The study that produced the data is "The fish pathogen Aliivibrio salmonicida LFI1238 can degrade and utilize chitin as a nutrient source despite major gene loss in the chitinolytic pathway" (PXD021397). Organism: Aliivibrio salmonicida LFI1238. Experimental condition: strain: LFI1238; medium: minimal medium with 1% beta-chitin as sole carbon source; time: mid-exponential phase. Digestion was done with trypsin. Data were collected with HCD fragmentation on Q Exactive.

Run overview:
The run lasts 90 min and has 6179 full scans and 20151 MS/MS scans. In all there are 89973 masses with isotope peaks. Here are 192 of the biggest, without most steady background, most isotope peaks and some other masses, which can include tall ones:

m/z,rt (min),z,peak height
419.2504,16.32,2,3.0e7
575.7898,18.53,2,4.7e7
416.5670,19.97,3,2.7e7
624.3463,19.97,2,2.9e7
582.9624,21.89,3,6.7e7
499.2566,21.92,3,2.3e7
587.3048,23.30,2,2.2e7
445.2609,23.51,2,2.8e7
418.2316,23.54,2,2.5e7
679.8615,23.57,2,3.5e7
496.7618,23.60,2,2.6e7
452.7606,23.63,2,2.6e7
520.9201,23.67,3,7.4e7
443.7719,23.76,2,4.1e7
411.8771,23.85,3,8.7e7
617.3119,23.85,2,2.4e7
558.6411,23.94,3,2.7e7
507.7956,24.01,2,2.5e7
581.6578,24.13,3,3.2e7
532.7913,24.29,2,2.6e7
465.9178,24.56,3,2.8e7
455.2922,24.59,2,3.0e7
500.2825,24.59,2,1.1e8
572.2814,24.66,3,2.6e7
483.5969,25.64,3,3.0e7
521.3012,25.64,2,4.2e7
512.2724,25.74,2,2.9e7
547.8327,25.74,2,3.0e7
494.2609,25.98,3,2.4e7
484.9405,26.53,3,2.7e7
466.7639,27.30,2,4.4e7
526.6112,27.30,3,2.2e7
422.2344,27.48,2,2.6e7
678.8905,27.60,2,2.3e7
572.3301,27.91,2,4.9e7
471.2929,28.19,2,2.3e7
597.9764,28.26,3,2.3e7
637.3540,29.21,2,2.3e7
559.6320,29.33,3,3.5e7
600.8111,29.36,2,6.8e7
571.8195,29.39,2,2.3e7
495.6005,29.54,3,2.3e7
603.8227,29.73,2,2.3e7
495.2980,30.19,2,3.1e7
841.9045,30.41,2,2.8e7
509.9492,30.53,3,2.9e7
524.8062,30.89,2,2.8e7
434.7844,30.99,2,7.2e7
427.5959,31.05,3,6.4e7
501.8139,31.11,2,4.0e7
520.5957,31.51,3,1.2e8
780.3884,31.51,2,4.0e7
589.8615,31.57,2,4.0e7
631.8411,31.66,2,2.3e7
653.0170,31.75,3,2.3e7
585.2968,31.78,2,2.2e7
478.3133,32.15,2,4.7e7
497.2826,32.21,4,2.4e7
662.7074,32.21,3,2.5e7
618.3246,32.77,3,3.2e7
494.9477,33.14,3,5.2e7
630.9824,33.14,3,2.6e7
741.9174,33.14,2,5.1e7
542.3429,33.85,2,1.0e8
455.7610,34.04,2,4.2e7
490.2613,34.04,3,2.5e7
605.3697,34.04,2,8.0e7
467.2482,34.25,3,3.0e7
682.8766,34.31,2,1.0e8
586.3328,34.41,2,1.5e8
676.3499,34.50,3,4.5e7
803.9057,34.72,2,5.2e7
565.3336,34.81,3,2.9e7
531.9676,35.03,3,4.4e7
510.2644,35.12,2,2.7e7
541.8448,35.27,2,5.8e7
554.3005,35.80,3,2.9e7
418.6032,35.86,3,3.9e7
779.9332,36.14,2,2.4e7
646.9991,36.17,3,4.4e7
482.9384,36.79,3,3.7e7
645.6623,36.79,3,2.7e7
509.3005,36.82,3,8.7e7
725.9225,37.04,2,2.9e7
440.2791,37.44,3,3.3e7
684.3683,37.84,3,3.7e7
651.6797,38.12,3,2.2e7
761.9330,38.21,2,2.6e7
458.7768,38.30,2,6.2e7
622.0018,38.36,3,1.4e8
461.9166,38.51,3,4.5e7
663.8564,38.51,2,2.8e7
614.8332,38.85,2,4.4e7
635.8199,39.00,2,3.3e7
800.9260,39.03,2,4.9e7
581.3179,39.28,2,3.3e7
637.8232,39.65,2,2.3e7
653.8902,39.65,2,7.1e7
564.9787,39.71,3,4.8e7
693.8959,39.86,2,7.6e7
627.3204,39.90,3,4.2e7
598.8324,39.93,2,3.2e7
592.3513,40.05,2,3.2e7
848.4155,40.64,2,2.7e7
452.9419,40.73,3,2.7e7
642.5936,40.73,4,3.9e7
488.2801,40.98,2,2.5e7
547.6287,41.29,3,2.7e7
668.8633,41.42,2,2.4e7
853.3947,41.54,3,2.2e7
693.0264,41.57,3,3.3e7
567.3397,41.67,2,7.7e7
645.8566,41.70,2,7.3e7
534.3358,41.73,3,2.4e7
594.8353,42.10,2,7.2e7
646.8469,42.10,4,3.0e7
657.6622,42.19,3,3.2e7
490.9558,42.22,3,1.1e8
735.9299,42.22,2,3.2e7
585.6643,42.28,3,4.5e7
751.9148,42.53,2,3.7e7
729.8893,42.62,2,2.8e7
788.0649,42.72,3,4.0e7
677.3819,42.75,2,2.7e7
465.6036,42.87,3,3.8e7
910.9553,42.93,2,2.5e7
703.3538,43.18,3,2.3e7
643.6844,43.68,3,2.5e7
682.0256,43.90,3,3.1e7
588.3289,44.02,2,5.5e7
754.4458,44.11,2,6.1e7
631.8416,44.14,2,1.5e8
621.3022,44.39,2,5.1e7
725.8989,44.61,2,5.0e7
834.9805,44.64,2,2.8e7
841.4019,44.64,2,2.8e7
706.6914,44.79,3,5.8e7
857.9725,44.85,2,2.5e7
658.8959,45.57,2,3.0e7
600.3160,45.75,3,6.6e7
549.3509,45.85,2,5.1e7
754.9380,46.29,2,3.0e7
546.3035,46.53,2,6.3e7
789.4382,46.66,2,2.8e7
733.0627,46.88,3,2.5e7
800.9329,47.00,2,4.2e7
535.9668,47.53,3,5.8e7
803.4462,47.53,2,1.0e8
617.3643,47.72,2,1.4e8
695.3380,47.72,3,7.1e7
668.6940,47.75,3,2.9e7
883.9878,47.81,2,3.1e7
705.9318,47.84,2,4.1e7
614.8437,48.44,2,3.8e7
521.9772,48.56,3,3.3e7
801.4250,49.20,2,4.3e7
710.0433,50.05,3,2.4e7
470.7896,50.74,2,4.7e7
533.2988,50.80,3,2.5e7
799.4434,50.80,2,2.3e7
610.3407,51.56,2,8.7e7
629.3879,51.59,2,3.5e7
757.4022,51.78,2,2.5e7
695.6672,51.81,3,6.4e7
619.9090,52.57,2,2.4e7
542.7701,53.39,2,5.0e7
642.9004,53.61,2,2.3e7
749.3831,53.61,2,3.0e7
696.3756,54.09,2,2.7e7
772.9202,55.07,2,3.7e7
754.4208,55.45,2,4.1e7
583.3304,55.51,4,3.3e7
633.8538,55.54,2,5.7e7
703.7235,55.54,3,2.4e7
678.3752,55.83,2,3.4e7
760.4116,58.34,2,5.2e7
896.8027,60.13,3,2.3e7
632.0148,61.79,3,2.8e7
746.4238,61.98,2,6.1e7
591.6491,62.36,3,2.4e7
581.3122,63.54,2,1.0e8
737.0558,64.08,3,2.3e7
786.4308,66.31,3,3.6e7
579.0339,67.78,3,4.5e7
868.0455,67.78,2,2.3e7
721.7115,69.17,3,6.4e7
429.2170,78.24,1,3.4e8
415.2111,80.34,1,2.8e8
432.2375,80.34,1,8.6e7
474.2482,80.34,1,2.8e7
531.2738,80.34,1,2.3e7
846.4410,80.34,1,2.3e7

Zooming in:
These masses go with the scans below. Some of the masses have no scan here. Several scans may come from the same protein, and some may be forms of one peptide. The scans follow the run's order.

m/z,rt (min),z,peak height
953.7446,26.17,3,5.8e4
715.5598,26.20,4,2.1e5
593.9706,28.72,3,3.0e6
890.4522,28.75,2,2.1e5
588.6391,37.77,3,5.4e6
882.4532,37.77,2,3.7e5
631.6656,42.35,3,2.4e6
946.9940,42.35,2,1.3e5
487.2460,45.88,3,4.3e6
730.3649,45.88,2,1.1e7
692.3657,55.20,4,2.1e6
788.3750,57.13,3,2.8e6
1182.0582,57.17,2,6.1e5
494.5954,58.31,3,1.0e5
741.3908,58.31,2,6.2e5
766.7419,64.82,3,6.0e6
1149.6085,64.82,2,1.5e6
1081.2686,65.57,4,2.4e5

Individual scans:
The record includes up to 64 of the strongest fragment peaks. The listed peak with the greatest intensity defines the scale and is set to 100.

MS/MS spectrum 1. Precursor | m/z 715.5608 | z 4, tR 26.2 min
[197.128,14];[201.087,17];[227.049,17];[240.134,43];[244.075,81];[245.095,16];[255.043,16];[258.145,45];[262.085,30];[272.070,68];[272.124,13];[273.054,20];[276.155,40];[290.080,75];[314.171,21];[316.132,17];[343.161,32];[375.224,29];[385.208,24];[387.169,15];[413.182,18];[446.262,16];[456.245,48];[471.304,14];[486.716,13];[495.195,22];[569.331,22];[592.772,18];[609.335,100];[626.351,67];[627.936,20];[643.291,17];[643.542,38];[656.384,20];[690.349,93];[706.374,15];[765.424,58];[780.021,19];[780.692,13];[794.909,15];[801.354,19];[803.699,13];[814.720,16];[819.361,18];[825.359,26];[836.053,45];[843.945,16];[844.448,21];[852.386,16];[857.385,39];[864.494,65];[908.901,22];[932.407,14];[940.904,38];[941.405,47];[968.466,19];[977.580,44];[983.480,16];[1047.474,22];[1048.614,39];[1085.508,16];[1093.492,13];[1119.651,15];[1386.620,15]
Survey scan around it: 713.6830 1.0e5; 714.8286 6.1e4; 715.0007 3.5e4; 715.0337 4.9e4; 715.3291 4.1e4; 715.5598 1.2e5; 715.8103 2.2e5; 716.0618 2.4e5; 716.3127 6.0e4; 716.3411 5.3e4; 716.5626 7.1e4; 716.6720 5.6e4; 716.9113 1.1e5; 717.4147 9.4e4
Annotation: 276.155 y2, 375.224 y3, 446.262 y4, 690.349 y6, 1047.474 y9, 592.772 y10²⁺, 801.354 y20³⁺, 857.385 y22³⁺, 643.291 y22⁴⁺, 290.080 b2, 258.145 y2-H2O, 626.351 y6-CH4SO, 983.480 y9-CH4SO, 272.070 b2-H2O, 262.085 a2, 240.134 int(PAA), 316.132 int(PM[+15.9949]A), 387.169 int(PAAM[+15.9949]), 495.195 int(DHNQ), 643.542 y22⁴⁺ iso1
Possible sequences:
1) EC[+57.0215]PAAM[+15.9949]THAEFLWDHNQDPM[+15.9949]AVEK, fairly high, 90%
Source protein: Transaldolase (tal, B6ERE2)

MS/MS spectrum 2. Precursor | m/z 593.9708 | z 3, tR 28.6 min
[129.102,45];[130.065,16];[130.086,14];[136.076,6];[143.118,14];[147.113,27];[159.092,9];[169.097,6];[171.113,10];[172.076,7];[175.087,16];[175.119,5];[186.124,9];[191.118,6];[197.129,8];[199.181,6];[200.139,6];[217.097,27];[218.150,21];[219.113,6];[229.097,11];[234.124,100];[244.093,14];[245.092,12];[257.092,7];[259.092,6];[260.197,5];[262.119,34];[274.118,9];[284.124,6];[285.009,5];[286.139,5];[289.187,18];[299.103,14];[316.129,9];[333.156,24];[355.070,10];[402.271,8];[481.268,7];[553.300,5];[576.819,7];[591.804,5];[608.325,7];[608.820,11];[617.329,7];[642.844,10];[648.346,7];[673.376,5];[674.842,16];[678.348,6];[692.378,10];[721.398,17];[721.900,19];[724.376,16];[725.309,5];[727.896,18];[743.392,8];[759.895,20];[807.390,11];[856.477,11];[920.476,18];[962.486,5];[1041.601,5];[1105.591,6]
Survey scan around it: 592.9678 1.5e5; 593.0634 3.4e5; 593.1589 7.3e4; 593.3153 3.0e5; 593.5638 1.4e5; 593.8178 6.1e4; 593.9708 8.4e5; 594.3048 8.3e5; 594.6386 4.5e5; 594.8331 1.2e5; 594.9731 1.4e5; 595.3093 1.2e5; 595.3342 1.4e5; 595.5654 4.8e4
Annotation: 147.113 y1, 218.150 y2, 289.187 y3, 402.271 y4, 678.348 y6, 807.390 y7, 920.476 y8, 1105.591 y10, 553.300 y10²⁺, 617.329 y11²⁺, 674.842 y12²⁺, 724.376 y13²⁺, 759.895 y14²⁺, 262.119 b2, 333.156 b3, 129.102 y1-H2O, 130.086 y1-NH3, 200.139 y2-H2O, 743.392 y7-CH4SO, 856.477 y8-CH4SO, 608.325 y11-H2O²⁺, 608.820 y11-NH3²⁺, 642.844 y12-CH4SO²⁺, 692.378 y13-CH4SO²⁺, 727.896 y14-CH4SO²⁺, 245.092 b2-NH3, 316.129 b3-NH3, 234.124 a2, 143.118 int(AV-CO), 171.113 int(AV), 186.124 int(GK), 191.118 int(FA-CO), 219.113 int(FA), 244.093 int(DQ), 259.092 int(EE), 286.139 int(AVD)
Possible sequences:
1) NFAVDQGKLEEM[+15.9949]IAAK, high, 99%
Source protein: Transaldolase (tal, B6ERE2)

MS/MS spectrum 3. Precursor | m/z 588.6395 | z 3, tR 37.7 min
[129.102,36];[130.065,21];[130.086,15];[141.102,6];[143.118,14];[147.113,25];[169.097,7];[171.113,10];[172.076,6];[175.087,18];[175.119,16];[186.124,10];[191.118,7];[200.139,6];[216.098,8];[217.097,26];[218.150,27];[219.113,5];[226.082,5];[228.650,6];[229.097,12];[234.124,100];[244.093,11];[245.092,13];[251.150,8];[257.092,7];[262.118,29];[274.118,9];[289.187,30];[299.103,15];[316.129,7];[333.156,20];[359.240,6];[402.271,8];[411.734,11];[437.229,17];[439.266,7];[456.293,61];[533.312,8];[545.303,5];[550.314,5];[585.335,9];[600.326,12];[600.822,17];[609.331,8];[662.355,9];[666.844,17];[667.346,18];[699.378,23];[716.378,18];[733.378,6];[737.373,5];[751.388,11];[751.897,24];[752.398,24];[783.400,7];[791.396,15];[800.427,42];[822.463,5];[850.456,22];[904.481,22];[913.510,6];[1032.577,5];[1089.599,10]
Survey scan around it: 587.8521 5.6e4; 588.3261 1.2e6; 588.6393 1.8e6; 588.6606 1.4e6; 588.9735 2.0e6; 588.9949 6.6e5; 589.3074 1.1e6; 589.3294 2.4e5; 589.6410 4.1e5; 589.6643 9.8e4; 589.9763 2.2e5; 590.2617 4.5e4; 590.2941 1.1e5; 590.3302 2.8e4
Compared with scan 2, this peptide measures about 15.99 Da lighter. Shared peaks include scan 2's b2, b3, y1, y2, y3 and y4. Moved by the same mass, divided by the ion's charge: scan 2's y6 to 662.355, y7 to 791.396, y8 to 904.481, y10 to 1089.599, y10²⁺ to 545.303.
Annotation: 147.113 y1, 218.150 y2, 289.187 y3, 402.271 y4, 533.312 y5, 662.355 y6, 791.396 y7, 904.481 y8, 1032.577 y9, 1089.599 y10, 545.303 y10²⁺, 609.331 y11²⁺, 666.844 y12²⁺, 716.378 y13²⁺, 751.897 y14²⁺, 262.118 b2, 333.156 b3, 129.102 y1-H2O, 130.086 y1-NH3, 200.139 y2-H2O, 600.326 y11-H2O²⁺, 600.822 y11-NH3²⁺, 245.092 b2-NH3, 316.129 b3-NH3, 234.124 a2, 143.118 int(AV-CO), 171.113 int(AV), 186.124 int(GK), 191.118 int(FA-CO), 216.098 int(DQ-CO), 219.113 int(FA), 244.093 int(DQ), 667.346 y12²⁺ iso1, 752.398 y14²⁺ iso1
Possible sequences:
1) NFAVDQGKLEEMIAAK, high, 99%
Source protein: Transaldolase (tal, B6ERE2)
Probably co-isolated: LWHLSNVLTNEPAIR (3+), giving 175.119 y1, 359.240 y3, 437.229 b3, 456.293 y4, 550.314 b4, 585.335 y5, 699.378 y6, 751.388 b6, 800.427 y7, 850.456 b7, 913.510 y8

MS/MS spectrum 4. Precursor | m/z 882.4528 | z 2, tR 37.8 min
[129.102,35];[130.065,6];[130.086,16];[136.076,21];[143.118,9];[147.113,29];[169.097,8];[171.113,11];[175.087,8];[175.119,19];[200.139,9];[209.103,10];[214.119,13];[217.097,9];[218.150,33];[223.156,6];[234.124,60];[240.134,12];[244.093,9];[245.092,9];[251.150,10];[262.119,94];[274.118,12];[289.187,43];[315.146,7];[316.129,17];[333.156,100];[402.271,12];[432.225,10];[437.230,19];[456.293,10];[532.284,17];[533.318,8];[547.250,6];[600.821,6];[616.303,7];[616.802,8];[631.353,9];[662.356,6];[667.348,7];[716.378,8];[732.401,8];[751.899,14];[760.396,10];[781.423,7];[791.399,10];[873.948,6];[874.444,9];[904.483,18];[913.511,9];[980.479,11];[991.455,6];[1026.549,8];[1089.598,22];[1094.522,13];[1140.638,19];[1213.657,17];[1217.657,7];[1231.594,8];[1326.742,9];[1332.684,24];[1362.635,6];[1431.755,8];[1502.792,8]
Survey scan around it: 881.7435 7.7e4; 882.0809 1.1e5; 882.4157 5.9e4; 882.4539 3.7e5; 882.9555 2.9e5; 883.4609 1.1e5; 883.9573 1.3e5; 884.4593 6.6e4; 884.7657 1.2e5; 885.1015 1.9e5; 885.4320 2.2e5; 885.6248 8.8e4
Same neutral mass as scan 3, in a different charge state and at about the same time. The peaks in common include that scan's y3, y4, y6, y7, y8, y10, y13²⁺ and y14²⁺.
Annotation: 147.113 y1, 218.150 y2, 289.187 y3, 402.271 y4, 662.356 y6, 791.399 y7, 904.483 y8, 1089.598 y10, 1217.657 y11, 1332.684 y12, 1431.755 y13, 716.378 y13²⁺, 1502.792 y14, 751.899 y14²⁺, 262.119 b2, 333.156 b3, 432.225 b4, 547.250 b5, 1231.594 b11, 616.303 b11²⁺, 1362.635 b12, 129.102 y1-H2O, 130.086 y1-NH3, 200.139 y2-H2O, 600.821 y11-NH3²⁺, 245.092 b2-NH3, 315.146 b3-H2O, 316.129 b3-NH3, 234.124 a2, 873.948 p-NH3²⁺, 143.118 int(AV-CO), 171.113 int(AV), 244.093 int(DQ), 616.802 b11²⁺ iso1, 874.444 p-NH3²⁺ iso1
Possible sequences:
1) NFAVDQGKLEEMIAAK, high, 99%
Source protein: Transaldolase (tal, B6ERE2)

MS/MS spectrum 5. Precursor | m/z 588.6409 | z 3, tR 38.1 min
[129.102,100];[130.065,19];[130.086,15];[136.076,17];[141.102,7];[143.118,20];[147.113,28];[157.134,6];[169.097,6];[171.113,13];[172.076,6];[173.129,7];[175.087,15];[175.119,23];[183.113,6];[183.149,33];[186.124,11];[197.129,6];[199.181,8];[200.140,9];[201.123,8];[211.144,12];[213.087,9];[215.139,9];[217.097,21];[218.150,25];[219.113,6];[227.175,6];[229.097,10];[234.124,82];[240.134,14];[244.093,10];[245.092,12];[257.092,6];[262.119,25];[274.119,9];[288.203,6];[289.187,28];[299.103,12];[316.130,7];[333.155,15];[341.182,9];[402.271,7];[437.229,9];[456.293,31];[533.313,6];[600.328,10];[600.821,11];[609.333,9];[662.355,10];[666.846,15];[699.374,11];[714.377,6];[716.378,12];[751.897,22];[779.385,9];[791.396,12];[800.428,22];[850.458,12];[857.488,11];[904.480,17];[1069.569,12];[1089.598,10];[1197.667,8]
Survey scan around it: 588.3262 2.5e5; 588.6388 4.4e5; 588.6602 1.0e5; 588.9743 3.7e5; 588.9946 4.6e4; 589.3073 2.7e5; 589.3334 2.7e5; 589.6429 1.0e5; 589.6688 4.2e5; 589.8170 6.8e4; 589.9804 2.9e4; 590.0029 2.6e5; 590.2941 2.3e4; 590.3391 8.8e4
The same precursor as scan 3 and at about the same time. Recurring here: that scan's y6, y7, y8, y10, y11²⁺, y12²⁺, y13²⁺ and y14²⁺.
Annotation: 147.113 y1, 218.150 y2, 289.187 y3, 402.271 y4, 533.313 y5, 662.355 y6, 791.396 y7, 904.480 y8, 1089.598 y10, 609.333 y11²⁺, 666.846 y12²⁺, 716.378 y13²⁺, 751.897 y14²⁺, 262.119 b2, 333.155 b3, 129.102 y1-H2O, 130.086 y1-NH3, 200.140 y2-H2O, 201.123 y2-NH3, 600.328 y11-H2O²⁺, 600.821 y11-NH3²⁺, 245.092 b2-NH3, 316.130 b3-NH3, 234.124 a2, 143.118 int(AV-CO), 171.113 int(AV), 186.124 int(GK), 219.113 int(FA), 244.093 int(DQ)
Possible sequences:
1) NFAVDQGKLEEMIAAK, high, 99%
Source protein: Transaldolase (tal, B6ERE2)
Probably co-isolated: LWHLSNVLTNEPAIR (3+), giving 175.119 y1, 288.203 y2, 437.229 b3, 456.293 y4, 699.374 y6, 800.428 y7, 850.458 b7

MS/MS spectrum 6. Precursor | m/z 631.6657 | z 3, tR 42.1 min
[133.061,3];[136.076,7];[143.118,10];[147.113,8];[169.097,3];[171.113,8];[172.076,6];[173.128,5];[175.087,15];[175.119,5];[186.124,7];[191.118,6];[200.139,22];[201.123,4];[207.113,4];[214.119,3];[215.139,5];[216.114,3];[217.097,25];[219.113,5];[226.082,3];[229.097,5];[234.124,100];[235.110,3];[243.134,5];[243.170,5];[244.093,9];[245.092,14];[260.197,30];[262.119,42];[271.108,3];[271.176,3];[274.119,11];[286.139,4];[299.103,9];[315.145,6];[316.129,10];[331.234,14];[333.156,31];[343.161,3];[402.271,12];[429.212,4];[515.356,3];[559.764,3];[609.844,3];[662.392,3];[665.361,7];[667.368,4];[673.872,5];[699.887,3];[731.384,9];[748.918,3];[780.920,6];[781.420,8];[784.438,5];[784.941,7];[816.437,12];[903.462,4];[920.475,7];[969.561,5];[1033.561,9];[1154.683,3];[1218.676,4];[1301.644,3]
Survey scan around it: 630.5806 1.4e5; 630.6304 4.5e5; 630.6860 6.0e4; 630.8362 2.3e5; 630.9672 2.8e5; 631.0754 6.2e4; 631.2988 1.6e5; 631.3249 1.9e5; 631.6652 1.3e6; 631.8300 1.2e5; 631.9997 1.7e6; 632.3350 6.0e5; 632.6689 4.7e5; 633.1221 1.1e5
Compared with scan 2, this peptide measures about 113.08 Da heavier. Recurring here: scan 2's b2 and b3. Moved by the same mass: that scan's y1 to 260.197 (y2 here), y2 to 331.234 (y3 here), y3 to 402.271 (y4 here), y4 to 515.356 (y5 here), y7 to 920.475 (y8 here).
Annotation: 260.197 y2, 331.234 y3, 402.271 y4, 515.356 y5, 662.392 y6, 920.475 y8, 1033.561 y9, 1218.676 y11, 609.844 y11²⁺, 673.872 y12²⁺, 731.384 y13²⁺, 780.920 y14²⁺, 816.437 y15²⁺, 262.119 b2, 333.156 b3, 243.170 y2-NH3, 969.561 y9-CH4SO, 1154.683 y11-CH4SO, 665.361 y12-NH3²⁺, 748.918 y14-CH4SO²⁺, 784.438 y15-CH4SO²⁺, 245.092 b2-NH3, 315.145 b3-H2O, 316.129 b3-NH3, 234.124 a2, 143.118 int(AV-CO), 171.113 int(AV), 186.124 int(GK), 191.118 int(FA-CO), 200.139 int(AK), 215.139 int(LE-CO), 219.113 int(FA), 243.134 int(LE), 244.093 int(DQ), 271.176 int(AAK), 286.139 int(AVD), 343.161 int(VDQ), 429.212 int(DQGK), 781.420 y14²⁺ iso1, 784.941 y15-CH4SO²⁺ iso1
Possible sequences:
1) NFAVDQGKLEEM[+15.9949]IAAKL, high, 99%
Source protein: Transaldolase (tal, B6ERE2)

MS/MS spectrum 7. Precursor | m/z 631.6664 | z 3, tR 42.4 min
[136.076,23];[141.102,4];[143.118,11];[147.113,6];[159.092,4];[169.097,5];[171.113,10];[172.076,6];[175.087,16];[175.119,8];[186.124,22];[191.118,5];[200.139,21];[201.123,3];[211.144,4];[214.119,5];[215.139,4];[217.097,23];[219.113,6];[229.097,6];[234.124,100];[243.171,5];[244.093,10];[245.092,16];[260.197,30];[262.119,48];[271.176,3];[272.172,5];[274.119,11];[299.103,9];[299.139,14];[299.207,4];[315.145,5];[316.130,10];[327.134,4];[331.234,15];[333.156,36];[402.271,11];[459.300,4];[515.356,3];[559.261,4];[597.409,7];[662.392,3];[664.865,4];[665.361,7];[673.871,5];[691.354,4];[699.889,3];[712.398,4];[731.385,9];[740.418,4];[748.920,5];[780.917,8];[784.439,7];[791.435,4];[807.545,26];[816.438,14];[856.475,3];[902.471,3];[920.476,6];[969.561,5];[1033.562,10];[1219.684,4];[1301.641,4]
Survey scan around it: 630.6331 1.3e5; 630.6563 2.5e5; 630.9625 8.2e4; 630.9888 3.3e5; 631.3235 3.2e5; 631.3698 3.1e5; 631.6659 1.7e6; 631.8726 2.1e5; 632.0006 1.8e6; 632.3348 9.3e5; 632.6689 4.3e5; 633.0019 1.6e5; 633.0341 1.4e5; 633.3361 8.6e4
The same precursor as scan 6 and at about the same time. The peaks in common include scan 6's y5, y6, y8, y9, y12²⁺, y13²⁺, y14²⁺ and y15²⁺.
Annotation: 260.197 y2, 331.234 y3, 402.271 y4, 515.356 y5, 662.392 y6, 791.435 y7, 920.476 y8, 1033.562 y9, 673.871 y12²⁺, 731.385 y13²⁺, 780.917 y14²⁺, 816.438 y15²⁺, 262.119 b2, 333.156 b3, 243.171 y2-NH3, 856.475 y8-CH4SO, 902.471 y8-H2O, 969.561 y9-CH4SO, 664.865 y12-H2O²⁺, 665.361 y12-NH3²⁺, 748.920 y14-CH4SO²⁺, 784.439 y15-CH4SO²⁺, 245.092 b2-NH3, 315.145 b3-H2O, 316.130 b3-NH3, 234.124 a2, 143.118 int(AV-CO), 171.113 int(AV), 186.124 int(GK), 191.118 int(FA-CO), 200.139 int(AK), 219.113 int(FA), 244.093 int(DQ), 271.176 int(AAK), 299.207 int(GKL)
Possible sequences:
1) NFAVDQGKLEEM[+15.9949]IAAKL, high, 99%
Source protein: Transaldolase (tal, B6ERE2)

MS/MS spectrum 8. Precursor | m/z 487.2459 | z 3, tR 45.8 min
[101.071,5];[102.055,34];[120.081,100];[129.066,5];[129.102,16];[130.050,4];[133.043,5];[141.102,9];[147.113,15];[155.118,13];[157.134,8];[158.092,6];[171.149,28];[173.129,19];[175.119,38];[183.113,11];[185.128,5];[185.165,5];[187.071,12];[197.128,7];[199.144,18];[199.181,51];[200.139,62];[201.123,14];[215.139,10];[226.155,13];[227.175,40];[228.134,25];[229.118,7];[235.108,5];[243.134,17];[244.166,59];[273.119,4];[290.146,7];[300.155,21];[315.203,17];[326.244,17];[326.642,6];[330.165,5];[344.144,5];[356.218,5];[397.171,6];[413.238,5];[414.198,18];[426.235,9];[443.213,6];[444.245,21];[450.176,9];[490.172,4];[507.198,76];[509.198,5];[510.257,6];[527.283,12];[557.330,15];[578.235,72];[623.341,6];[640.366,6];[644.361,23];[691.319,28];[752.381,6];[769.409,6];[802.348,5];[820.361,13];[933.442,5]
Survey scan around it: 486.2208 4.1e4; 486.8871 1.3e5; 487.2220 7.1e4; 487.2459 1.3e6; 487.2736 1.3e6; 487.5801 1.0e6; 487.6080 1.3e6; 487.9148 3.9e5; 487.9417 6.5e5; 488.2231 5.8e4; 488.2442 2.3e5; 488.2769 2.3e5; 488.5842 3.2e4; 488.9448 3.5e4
Annotation: 175.119 y1, 290.146 y2, 450.176 y3, 507.198 y4, 578.235 y5, 691.319 y6, 820.361 y7, 933.442 y8, 228.134 b2, 414.198 b4, 527.283 b5, 640.366 b6, 769.409 b7, 158.092 y1-NH3, 273.119 y2-NH3, 490.172 y4-NH3, 802.348 y7-H2O, 397.171 b4-NH3, 510.257 b5-NH3, 623.341 b6-NH3, 752.381 b7-NH3, 200.139 a2, 300.155 int(IGE), 356.218 int(EIL), 413.238 int(IGEI), 102.055 E immonium, 133.043 C(cam) immonium
Possible sequences:
1) NIGEILELAGC[+57.0215]DR, high, 99%
Source protein: Transaldolase (tal, B6ERE2)

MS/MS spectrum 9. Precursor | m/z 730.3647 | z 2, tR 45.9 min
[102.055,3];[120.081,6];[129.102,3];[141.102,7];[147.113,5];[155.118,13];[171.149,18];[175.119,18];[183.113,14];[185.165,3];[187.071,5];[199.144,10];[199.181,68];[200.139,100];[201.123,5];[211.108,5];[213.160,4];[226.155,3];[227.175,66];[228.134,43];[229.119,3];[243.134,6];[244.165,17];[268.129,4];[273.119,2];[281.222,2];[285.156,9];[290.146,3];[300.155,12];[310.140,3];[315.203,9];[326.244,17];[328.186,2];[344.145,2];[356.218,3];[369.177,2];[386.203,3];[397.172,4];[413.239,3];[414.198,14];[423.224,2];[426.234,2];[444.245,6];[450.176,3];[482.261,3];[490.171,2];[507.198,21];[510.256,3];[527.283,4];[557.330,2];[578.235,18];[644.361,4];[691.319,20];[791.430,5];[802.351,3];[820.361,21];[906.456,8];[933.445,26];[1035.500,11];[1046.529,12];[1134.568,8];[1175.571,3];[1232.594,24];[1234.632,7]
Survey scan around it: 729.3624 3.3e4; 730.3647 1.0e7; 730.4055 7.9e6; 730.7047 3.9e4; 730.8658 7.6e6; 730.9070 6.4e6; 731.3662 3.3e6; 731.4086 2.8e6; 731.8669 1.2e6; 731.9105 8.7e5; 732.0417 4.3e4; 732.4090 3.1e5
The same neutral mass as scan 8, at another charge and at about the same time. Shared peaks include that scan's y1, y2, y3, y4, y5, y6, y7 and y8.
Annotation: 175.119 y1, 290.146 y2, 450.176 y3, 507.198 y4, 578.235 y5, 691.319 y6, 820.361 y7, 933.445 y8, 1046.529 y9, 1175.571 y10, 1232.594 y11, 228.134 b2, 285.156 b3, 414.198 b4, 527.283 b5, 273.119 y2-NH3, 490.171 y4-NH3, 802.351 y7-H2O, 211.108 b2-NH3, 268.129 b3-NH3, 397.172 b4-NH3, 510.256 b5-NH3, 200.139 a2, 386.203 a4, 187.071 int(GE), 243.134 int(EI), 300.155 int(IGE), 356.218 int(EIL), 413.239 int(IGEI), 102.055 E immonium
Possible sequences:
1) NIGEILELAGC[+57.0215]DR, high, 99%
Source protein: Transaldolase (tal, B6ERE2)
Probably co-isolated: LIVVEDFSIEAPK (2+), giving 147.113 y1, 227.175 b2, 244.165 y2, 315.203 y3, 326.244 b3, 444.245 y4, 557.330 y5, 644.361 y6, 791.430 y7, 906.456 y8, 1035.500 y9, 1134.568 y10

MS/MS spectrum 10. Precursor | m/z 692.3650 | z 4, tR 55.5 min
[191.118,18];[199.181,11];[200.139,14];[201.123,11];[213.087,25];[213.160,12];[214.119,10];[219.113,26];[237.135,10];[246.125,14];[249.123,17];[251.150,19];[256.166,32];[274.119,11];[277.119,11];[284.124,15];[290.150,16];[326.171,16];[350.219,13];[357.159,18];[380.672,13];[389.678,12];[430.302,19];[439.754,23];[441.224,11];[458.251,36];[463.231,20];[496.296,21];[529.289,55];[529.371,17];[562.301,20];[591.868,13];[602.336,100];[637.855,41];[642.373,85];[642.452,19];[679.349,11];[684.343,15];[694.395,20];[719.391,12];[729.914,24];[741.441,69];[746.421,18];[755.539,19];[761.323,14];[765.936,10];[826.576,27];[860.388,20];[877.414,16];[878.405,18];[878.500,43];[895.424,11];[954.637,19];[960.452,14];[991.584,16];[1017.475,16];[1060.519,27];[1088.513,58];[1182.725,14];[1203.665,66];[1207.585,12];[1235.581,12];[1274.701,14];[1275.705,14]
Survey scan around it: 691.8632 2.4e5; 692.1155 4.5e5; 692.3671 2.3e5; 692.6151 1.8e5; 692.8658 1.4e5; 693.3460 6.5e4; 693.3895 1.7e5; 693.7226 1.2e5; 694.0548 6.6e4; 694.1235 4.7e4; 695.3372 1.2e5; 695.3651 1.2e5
Annotation: nothing assigned
Possible sequences: unknown
Part of the spectrum fits: GNDQIRFEGAFAALAPDLHVIAPWR (4+), giving 458.251 y3, 529.289 y4, 642.373 y5, 684.343 b6, 741.441 y6, 878.500 y7, 960.452 b8, 991.584 y8, 1017.475 b9, 1088.513 b10, 1203.665 y10, 1235.581 b11, 1274.701 y11

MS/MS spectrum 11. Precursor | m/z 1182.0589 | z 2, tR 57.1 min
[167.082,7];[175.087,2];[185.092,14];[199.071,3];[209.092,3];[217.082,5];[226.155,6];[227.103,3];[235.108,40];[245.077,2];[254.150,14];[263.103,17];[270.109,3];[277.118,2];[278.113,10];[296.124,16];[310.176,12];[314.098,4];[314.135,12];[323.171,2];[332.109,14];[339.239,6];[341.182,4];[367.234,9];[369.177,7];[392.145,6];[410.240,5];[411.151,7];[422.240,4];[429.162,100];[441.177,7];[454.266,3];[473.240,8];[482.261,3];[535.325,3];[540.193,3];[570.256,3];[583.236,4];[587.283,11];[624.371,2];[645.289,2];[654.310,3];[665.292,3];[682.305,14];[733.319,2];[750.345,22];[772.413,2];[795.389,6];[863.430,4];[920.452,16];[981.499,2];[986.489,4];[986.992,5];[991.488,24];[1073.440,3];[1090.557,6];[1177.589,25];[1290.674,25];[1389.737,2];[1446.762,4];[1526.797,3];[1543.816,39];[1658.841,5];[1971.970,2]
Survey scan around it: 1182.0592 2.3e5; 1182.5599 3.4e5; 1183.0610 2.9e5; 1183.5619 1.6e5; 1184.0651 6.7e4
Annotation: 310.176 y2, 473.240 y3, 587.283 y4, 750.345 y5, 863.430 y6, 920.452 y7, 991.488 y8, 1090.557 y9, 1177.589 y10, 1290.674 y11, 1389.737 y12, 1446.762 y13, 1543.816 y14, 772.413 y14²⁺, 1658.841 y15, 1971.970 y18, 986.489 y18²⁺, 263.103 b2, 392.145 b3, 1073.440 b10, 570.256 y4-NH3, 733.319 y5-NH3, 1526.797 y14-NH3, 235.108 a2, 167.082 int(PS-H2O), 185.092 int(PS), 199.071 int(SE-H2O), 209.092 int(EP-H2O), 217.082 int(SE), 227.103 int(EP), 245.077 int(ED), 254.150 int(PGV), 270.109 int(DPG), 277.118 int(FE), 278.113 int(YN), 296.124 int(EPS-H2O), 314.098 int(SED-H2O), 314.135 int(EPS), 332.109 int(SED), 367.234 int(PGVI), 369.177 int(DPGV), 429.162 int(PSED), 441.177 int(YNY), 454.266 int(PGVIS), 583.236 int(PSEDPG), 986.992 y18²⁺ iso1
Possible sequences:
1) DFEPSEDPGVISVAGIYNYYK, high, 99%
Source protein: Transaldolase (tal, B6ERE2)

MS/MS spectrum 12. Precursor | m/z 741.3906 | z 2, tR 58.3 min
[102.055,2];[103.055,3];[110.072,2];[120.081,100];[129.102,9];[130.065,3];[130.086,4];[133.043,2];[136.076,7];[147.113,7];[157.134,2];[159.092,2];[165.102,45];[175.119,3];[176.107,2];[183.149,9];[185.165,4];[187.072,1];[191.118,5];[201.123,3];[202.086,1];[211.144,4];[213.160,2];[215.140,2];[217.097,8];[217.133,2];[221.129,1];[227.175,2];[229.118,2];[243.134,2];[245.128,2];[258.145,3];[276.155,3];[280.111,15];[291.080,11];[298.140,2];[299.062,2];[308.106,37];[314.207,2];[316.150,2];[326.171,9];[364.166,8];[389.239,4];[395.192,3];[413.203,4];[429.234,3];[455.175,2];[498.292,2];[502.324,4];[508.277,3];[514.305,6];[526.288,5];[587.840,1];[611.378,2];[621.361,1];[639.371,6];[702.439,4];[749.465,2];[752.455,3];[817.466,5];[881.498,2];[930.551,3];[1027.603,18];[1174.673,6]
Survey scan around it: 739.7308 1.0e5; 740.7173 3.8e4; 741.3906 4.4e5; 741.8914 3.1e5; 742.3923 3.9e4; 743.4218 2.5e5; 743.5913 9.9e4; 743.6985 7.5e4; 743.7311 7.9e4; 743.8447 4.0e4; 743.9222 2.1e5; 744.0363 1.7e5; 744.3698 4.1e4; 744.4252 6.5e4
Annotation: 147.113 y1, 276.155 y2, 389.239 y3, 502.324 y4, 702.439 y6, 817.466 y7, 930.551 y8, 1027.603 y9, 514.305 y9²⁺, 1174.673 y10, 587.840 y10²⁺, 308.106 b2, 455.175 b3, 129.102 y1-H2O, 130.086 y1-NH3, 258.145 y2-H2O, 280.111 a2, 183.149 int(PI-CO), 201.123 int(SL), 211.144 int(PI), 215.140 int(LE-CO), 217.133 int(FP-CO), 227.175 int(LL), 229.118 int(ID), 243.134 int(LE), 245.128 int(FP), 298.140 int(IDS-H2O), 314.207 int(SLL), 316.150 int(IDS), 326.171 int(PID), 413.203 int(PIDS), 429.234 int(IDSL), 526.288 int(PIDSL), 639.371 int(PIDSLL), 102.055 E immonium, 120.081 F immonium, 133.043 C(cam) immonium
Possible sequences:
1) FC[+57.0215]FPIDSLLLEK, high, 99%
Source protein: Plasmid partition protein A (VSAL_p840_40, B6ET11)

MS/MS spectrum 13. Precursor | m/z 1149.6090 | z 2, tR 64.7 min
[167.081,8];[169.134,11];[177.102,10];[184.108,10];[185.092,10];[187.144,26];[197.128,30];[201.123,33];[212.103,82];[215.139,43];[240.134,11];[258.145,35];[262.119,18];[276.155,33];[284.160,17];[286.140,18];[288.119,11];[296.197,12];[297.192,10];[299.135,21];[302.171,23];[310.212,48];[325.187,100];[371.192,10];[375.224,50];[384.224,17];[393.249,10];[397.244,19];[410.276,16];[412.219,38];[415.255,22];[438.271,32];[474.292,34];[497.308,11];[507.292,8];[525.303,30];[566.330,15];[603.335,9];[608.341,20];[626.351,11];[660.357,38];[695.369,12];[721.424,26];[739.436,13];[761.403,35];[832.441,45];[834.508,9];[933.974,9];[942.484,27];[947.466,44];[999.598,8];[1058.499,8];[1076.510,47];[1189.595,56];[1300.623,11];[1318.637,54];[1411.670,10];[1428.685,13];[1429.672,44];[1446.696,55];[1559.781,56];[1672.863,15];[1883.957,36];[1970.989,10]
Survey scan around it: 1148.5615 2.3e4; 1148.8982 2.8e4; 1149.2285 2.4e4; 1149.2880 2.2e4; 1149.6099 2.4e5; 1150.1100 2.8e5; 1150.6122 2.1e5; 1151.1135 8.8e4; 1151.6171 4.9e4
Annotation: 276.155 y2, 375.224 y3, 474.292 y4, 603.335 y5, 660.357 y6, 761.403 y7, 832.441 y8, 947.466 y9, 1076.510 y10, 1189.595 y11, 1318.637 y12, 1446.696 y13, 1559.781 y14, 1672.863 y15, 1883.957 y17, 942.484 y17²⁺, 1970.989 y18, 215.139 b2, 415.255 b4, 626.351 b6, 739.436 b7, 258.145 y2-H2O, 1058.499 y10-H2O, 1300.623 y12-H2O, 1428.685 y13-H2O, 1429.672 y13-NH3, 933.974 y17-NH3²⁺, 197.128 b2-H2O, 310.212 b3-H2O, 397.244 b4-H2O, 608.341 b6-H2O, 721.424 b7-H2O, 834.508 b8-H2O, 187.144 a2, 167.081 int(SP-H2O), 184.108 int(PN-CO), 185.092 int(SP), 201.123 int(IS), 212.103 int(PN), 284.160 int(TIS-H2O), 286.140 int(GEV), 288.119 int(DAT), 299.135 int(SPN), 302.171 int(TIS), 325.187 int(PNL), 371.192 int(LQE), 412.219 int(ISPN), 438.271 int(PNLL), 566.330 int(PNLLQ), 695.369 int(PNLLQE)
Possible sequences:
1) LTISPNLLQELEDATGEVVEK, high, 99%
Source protein: Transaldolase (tal, B6ERE2)

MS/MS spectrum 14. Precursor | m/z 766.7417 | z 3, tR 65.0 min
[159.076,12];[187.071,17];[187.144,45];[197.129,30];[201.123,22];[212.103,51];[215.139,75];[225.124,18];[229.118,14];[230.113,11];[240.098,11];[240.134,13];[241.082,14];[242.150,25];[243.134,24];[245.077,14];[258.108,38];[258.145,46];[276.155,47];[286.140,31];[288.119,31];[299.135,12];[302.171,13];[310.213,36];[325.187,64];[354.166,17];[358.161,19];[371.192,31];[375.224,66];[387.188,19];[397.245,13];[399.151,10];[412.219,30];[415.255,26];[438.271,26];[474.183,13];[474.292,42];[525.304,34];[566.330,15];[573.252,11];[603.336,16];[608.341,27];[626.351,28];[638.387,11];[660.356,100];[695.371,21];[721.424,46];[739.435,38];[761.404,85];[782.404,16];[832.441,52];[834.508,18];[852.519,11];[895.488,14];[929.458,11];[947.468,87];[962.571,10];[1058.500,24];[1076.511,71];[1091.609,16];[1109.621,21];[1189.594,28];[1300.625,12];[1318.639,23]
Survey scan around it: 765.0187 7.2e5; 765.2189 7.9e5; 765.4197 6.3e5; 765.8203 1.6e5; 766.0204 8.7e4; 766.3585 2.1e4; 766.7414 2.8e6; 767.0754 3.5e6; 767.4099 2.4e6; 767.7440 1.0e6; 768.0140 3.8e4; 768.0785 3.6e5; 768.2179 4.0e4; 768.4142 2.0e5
Same neutral mass as scan 13, at another charge and at about the same time. Recurring here: that scan's y5, y6, y7, y8, y9, y10, y11 and y12.
Annotation: 276.155 y2, 375.224 y3, 474.292 y4, 603.336 y5, 302.171 y5²⁺, 660.356 y6, 761.404 y7, 832.441 y8, 947.468 y9, 1076.511 y10, 1189.594 y11, 1318.639 y12, 215.139 b2, 415.255 b4, 626.351 b6, 739.435 b7, 852.519 b8, 1109.621 b10, 258.145 y2-H2O, 929.458 y9-H2O, 1058.500 y10-H2O, 1300.625 y12-H2O, 197.129 b2-H2O, 310.213 b3-H2O, 397.245 b4-H2O, 608.341 b6-H2O, 721.424 b7-H2O, 834.508 b8-H2O, 962.571 b9-H2O, 1091.609 b10-H2O, 187.144 a2, 159.076 int(TG), 187.071 int(DA), 201.123 int(IS), 212.103 int(PN), 225.124 int(EL-H2O), 229.118 int(EV), 230.113 int(ATG), 240.098 int(QE-H2O), 242.150 int(LQ), 243.134 int(EL), 245.077 int(ED), 258.108 int(QE), 286.140 int(GEV), 288.119 int(DAT), 299.135 int(SPN), 325.187 int(PNL), 358.161 int(LED), 371.192 int(LQE), 387.188 int(TGEV), 412.219 int(ISPN), 438.271 int(PNLL), 566.330 int(PNLLQ), 695.371 int(PNLLQE)
Possible sequences:
1) LTISPNLLQELEDATGEVVEK, high, 99%
Source protein: Transaldolase (tal, B6ERE2)

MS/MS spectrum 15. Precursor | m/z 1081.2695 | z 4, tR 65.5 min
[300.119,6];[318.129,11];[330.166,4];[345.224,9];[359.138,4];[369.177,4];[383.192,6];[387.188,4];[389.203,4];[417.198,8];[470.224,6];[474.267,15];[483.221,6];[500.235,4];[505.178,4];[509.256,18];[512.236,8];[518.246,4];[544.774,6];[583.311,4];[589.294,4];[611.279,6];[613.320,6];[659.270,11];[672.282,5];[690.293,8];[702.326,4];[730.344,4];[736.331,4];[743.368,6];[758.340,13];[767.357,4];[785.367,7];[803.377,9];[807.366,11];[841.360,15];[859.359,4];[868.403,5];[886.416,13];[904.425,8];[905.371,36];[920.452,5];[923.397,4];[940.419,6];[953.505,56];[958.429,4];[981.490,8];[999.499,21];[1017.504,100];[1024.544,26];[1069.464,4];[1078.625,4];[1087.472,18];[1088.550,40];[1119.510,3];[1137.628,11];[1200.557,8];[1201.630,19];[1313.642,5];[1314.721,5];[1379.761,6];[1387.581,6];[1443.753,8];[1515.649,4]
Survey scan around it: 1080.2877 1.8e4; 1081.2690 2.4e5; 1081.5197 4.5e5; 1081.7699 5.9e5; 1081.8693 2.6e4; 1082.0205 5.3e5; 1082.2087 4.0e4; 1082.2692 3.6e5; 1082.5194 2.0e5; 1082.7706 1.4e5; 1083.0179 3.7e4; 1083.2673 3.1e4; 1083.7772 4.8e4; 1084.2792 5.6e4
Annotation: 345.224 y3, 474.267 y4, 758.340 b14²⁺, 1200.557 b21²⁺, 868.403 b16-H2O²⁺, 904.425 b17-NH3²⁺
Possible sequences:
1) LIDTNGNKEC[+57.0215]PAAMTHAEFLWDHNQDPMAVEKLAEGIR, low, 45%
2) something unlisted, low, 55%
Source protein: Transaldolase (tal, B6ERE2), if the peptide is right

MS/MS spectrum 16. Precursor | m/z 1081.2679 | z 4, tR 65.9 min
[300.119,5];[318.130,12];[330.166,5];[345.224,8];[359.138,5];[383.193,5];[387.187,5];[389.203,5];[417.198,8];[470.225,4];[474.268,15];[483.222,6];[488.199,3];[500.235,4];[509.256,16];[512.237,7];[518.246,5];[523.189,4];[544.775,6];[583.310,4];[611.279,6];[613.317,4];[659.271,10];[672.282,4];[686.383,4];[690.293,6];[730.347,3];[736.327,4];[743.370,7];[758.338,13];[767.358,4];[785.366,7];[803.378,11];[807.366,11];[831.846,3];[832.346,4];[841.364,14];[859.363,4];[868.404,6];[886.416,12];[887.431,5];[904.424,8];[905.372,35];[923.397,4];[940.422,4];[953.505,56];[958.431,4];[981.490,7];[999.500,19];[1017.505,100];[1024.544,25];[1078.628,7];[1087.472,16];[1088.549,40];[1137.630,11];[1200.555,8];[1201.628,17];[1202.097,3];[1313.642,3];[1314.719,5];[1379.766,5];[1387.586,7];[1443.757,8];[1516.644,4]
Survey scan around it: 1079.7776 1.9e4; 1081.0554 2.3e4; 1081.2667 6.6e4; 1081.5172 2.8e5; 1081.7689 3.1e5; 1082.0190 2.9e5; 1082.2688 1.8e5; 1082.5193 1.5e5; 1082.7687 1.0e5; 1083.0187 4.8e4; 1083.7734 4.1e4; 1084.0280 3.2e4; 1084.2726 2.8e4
Annotation: 345.224 y3, 474.268 y4, 758.338 b14²⁺, 1200.555 b21²⁺, 868.404 b16-H2O²⁺, 904.424 b17-NH3²⁺
Possible sequences:
1) LIDTNGNKEC[+57.0215]PAAMTHAEFLWDHNQDPMAVEKLAEGIR, low, 45%
2) something unlisted, low, 55%
Source protein: Transaldolase (tal, B6ERE2), if the peptide is right

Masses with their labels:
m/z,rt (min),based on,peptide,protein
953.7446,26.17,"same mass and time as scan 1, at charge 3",EC[+57.0215]PAAM[+15.9949]THAEFLWDHNQDPM[+15.9949]AVEK,tal
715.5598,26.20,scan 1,EC[+57.0215]PAAM[+15.9949]THAEFLWDHNQDPM[+15.9949]AVEK,tal
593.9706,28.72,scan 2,NFAVDQGKLEEM[+15.9949]IAAK,tal
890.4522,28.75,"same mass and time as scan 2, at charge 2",NFAVDQGKLEEM[+15.9949]IAAK,tal
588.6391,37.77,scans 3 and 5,NFAVDQGKLEEMIAAK,tal
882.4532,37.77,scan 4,NFAVDQGKLEEMIAAK,tal
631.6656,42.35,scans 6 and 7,NFAVDQGKLEEM[+15.9949]IAAKL,tal
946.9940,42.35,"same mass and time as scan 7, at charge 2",NFAVDQGKLEEM[+15.9949]IAAKL,tal
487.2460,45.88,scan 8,NIGEILELAGC[+57.0215]DR,tal
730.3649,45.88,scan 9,NIGEILELAGC[+57.0215]DR,tal
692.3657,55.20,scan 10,no label,-
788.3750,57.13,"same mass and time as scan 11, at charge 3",DFEPSEDPGVISVAGIYNYYK,tal
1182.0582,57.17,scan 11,DFEPSEDPGVISVAGIYNYYK,tal
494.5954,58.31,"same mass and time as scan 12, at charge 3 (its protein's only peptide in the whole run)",FC[+57.0215]FPIDSLLLEK,Plasmid partition protein A (B6ET11) (rests on one peptide)
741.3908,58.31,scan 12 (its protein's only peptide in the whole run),FC[+57.0215]FPIDSLLLEK,Plasmid partition protein A (B6ET11) (rests on one peptide)
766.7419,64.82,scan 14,LTISPNLLQELEDATGEVVEK,tal
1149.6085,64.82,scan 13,LTISPNLLQELEDATGEVVEK,tal
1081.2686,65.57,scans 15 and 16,LIDTNGNKEC[+57.0215]PAAMTHAEFLWDHNQDPMAVEKLAEGIR (only a guess),"tal, if the peptide is right"

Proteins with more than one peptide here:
- Scans 1, 2, 3, 4, 5, 6, 7, 8, 9, 11, 13 and 14: 6 peptides of Transaldolase (tal, B6ERE2). These scans cover residues 193-213, 228-261, 270-293 and 300-316 of its 316 residues. Scans 15 and 16 may belong here too.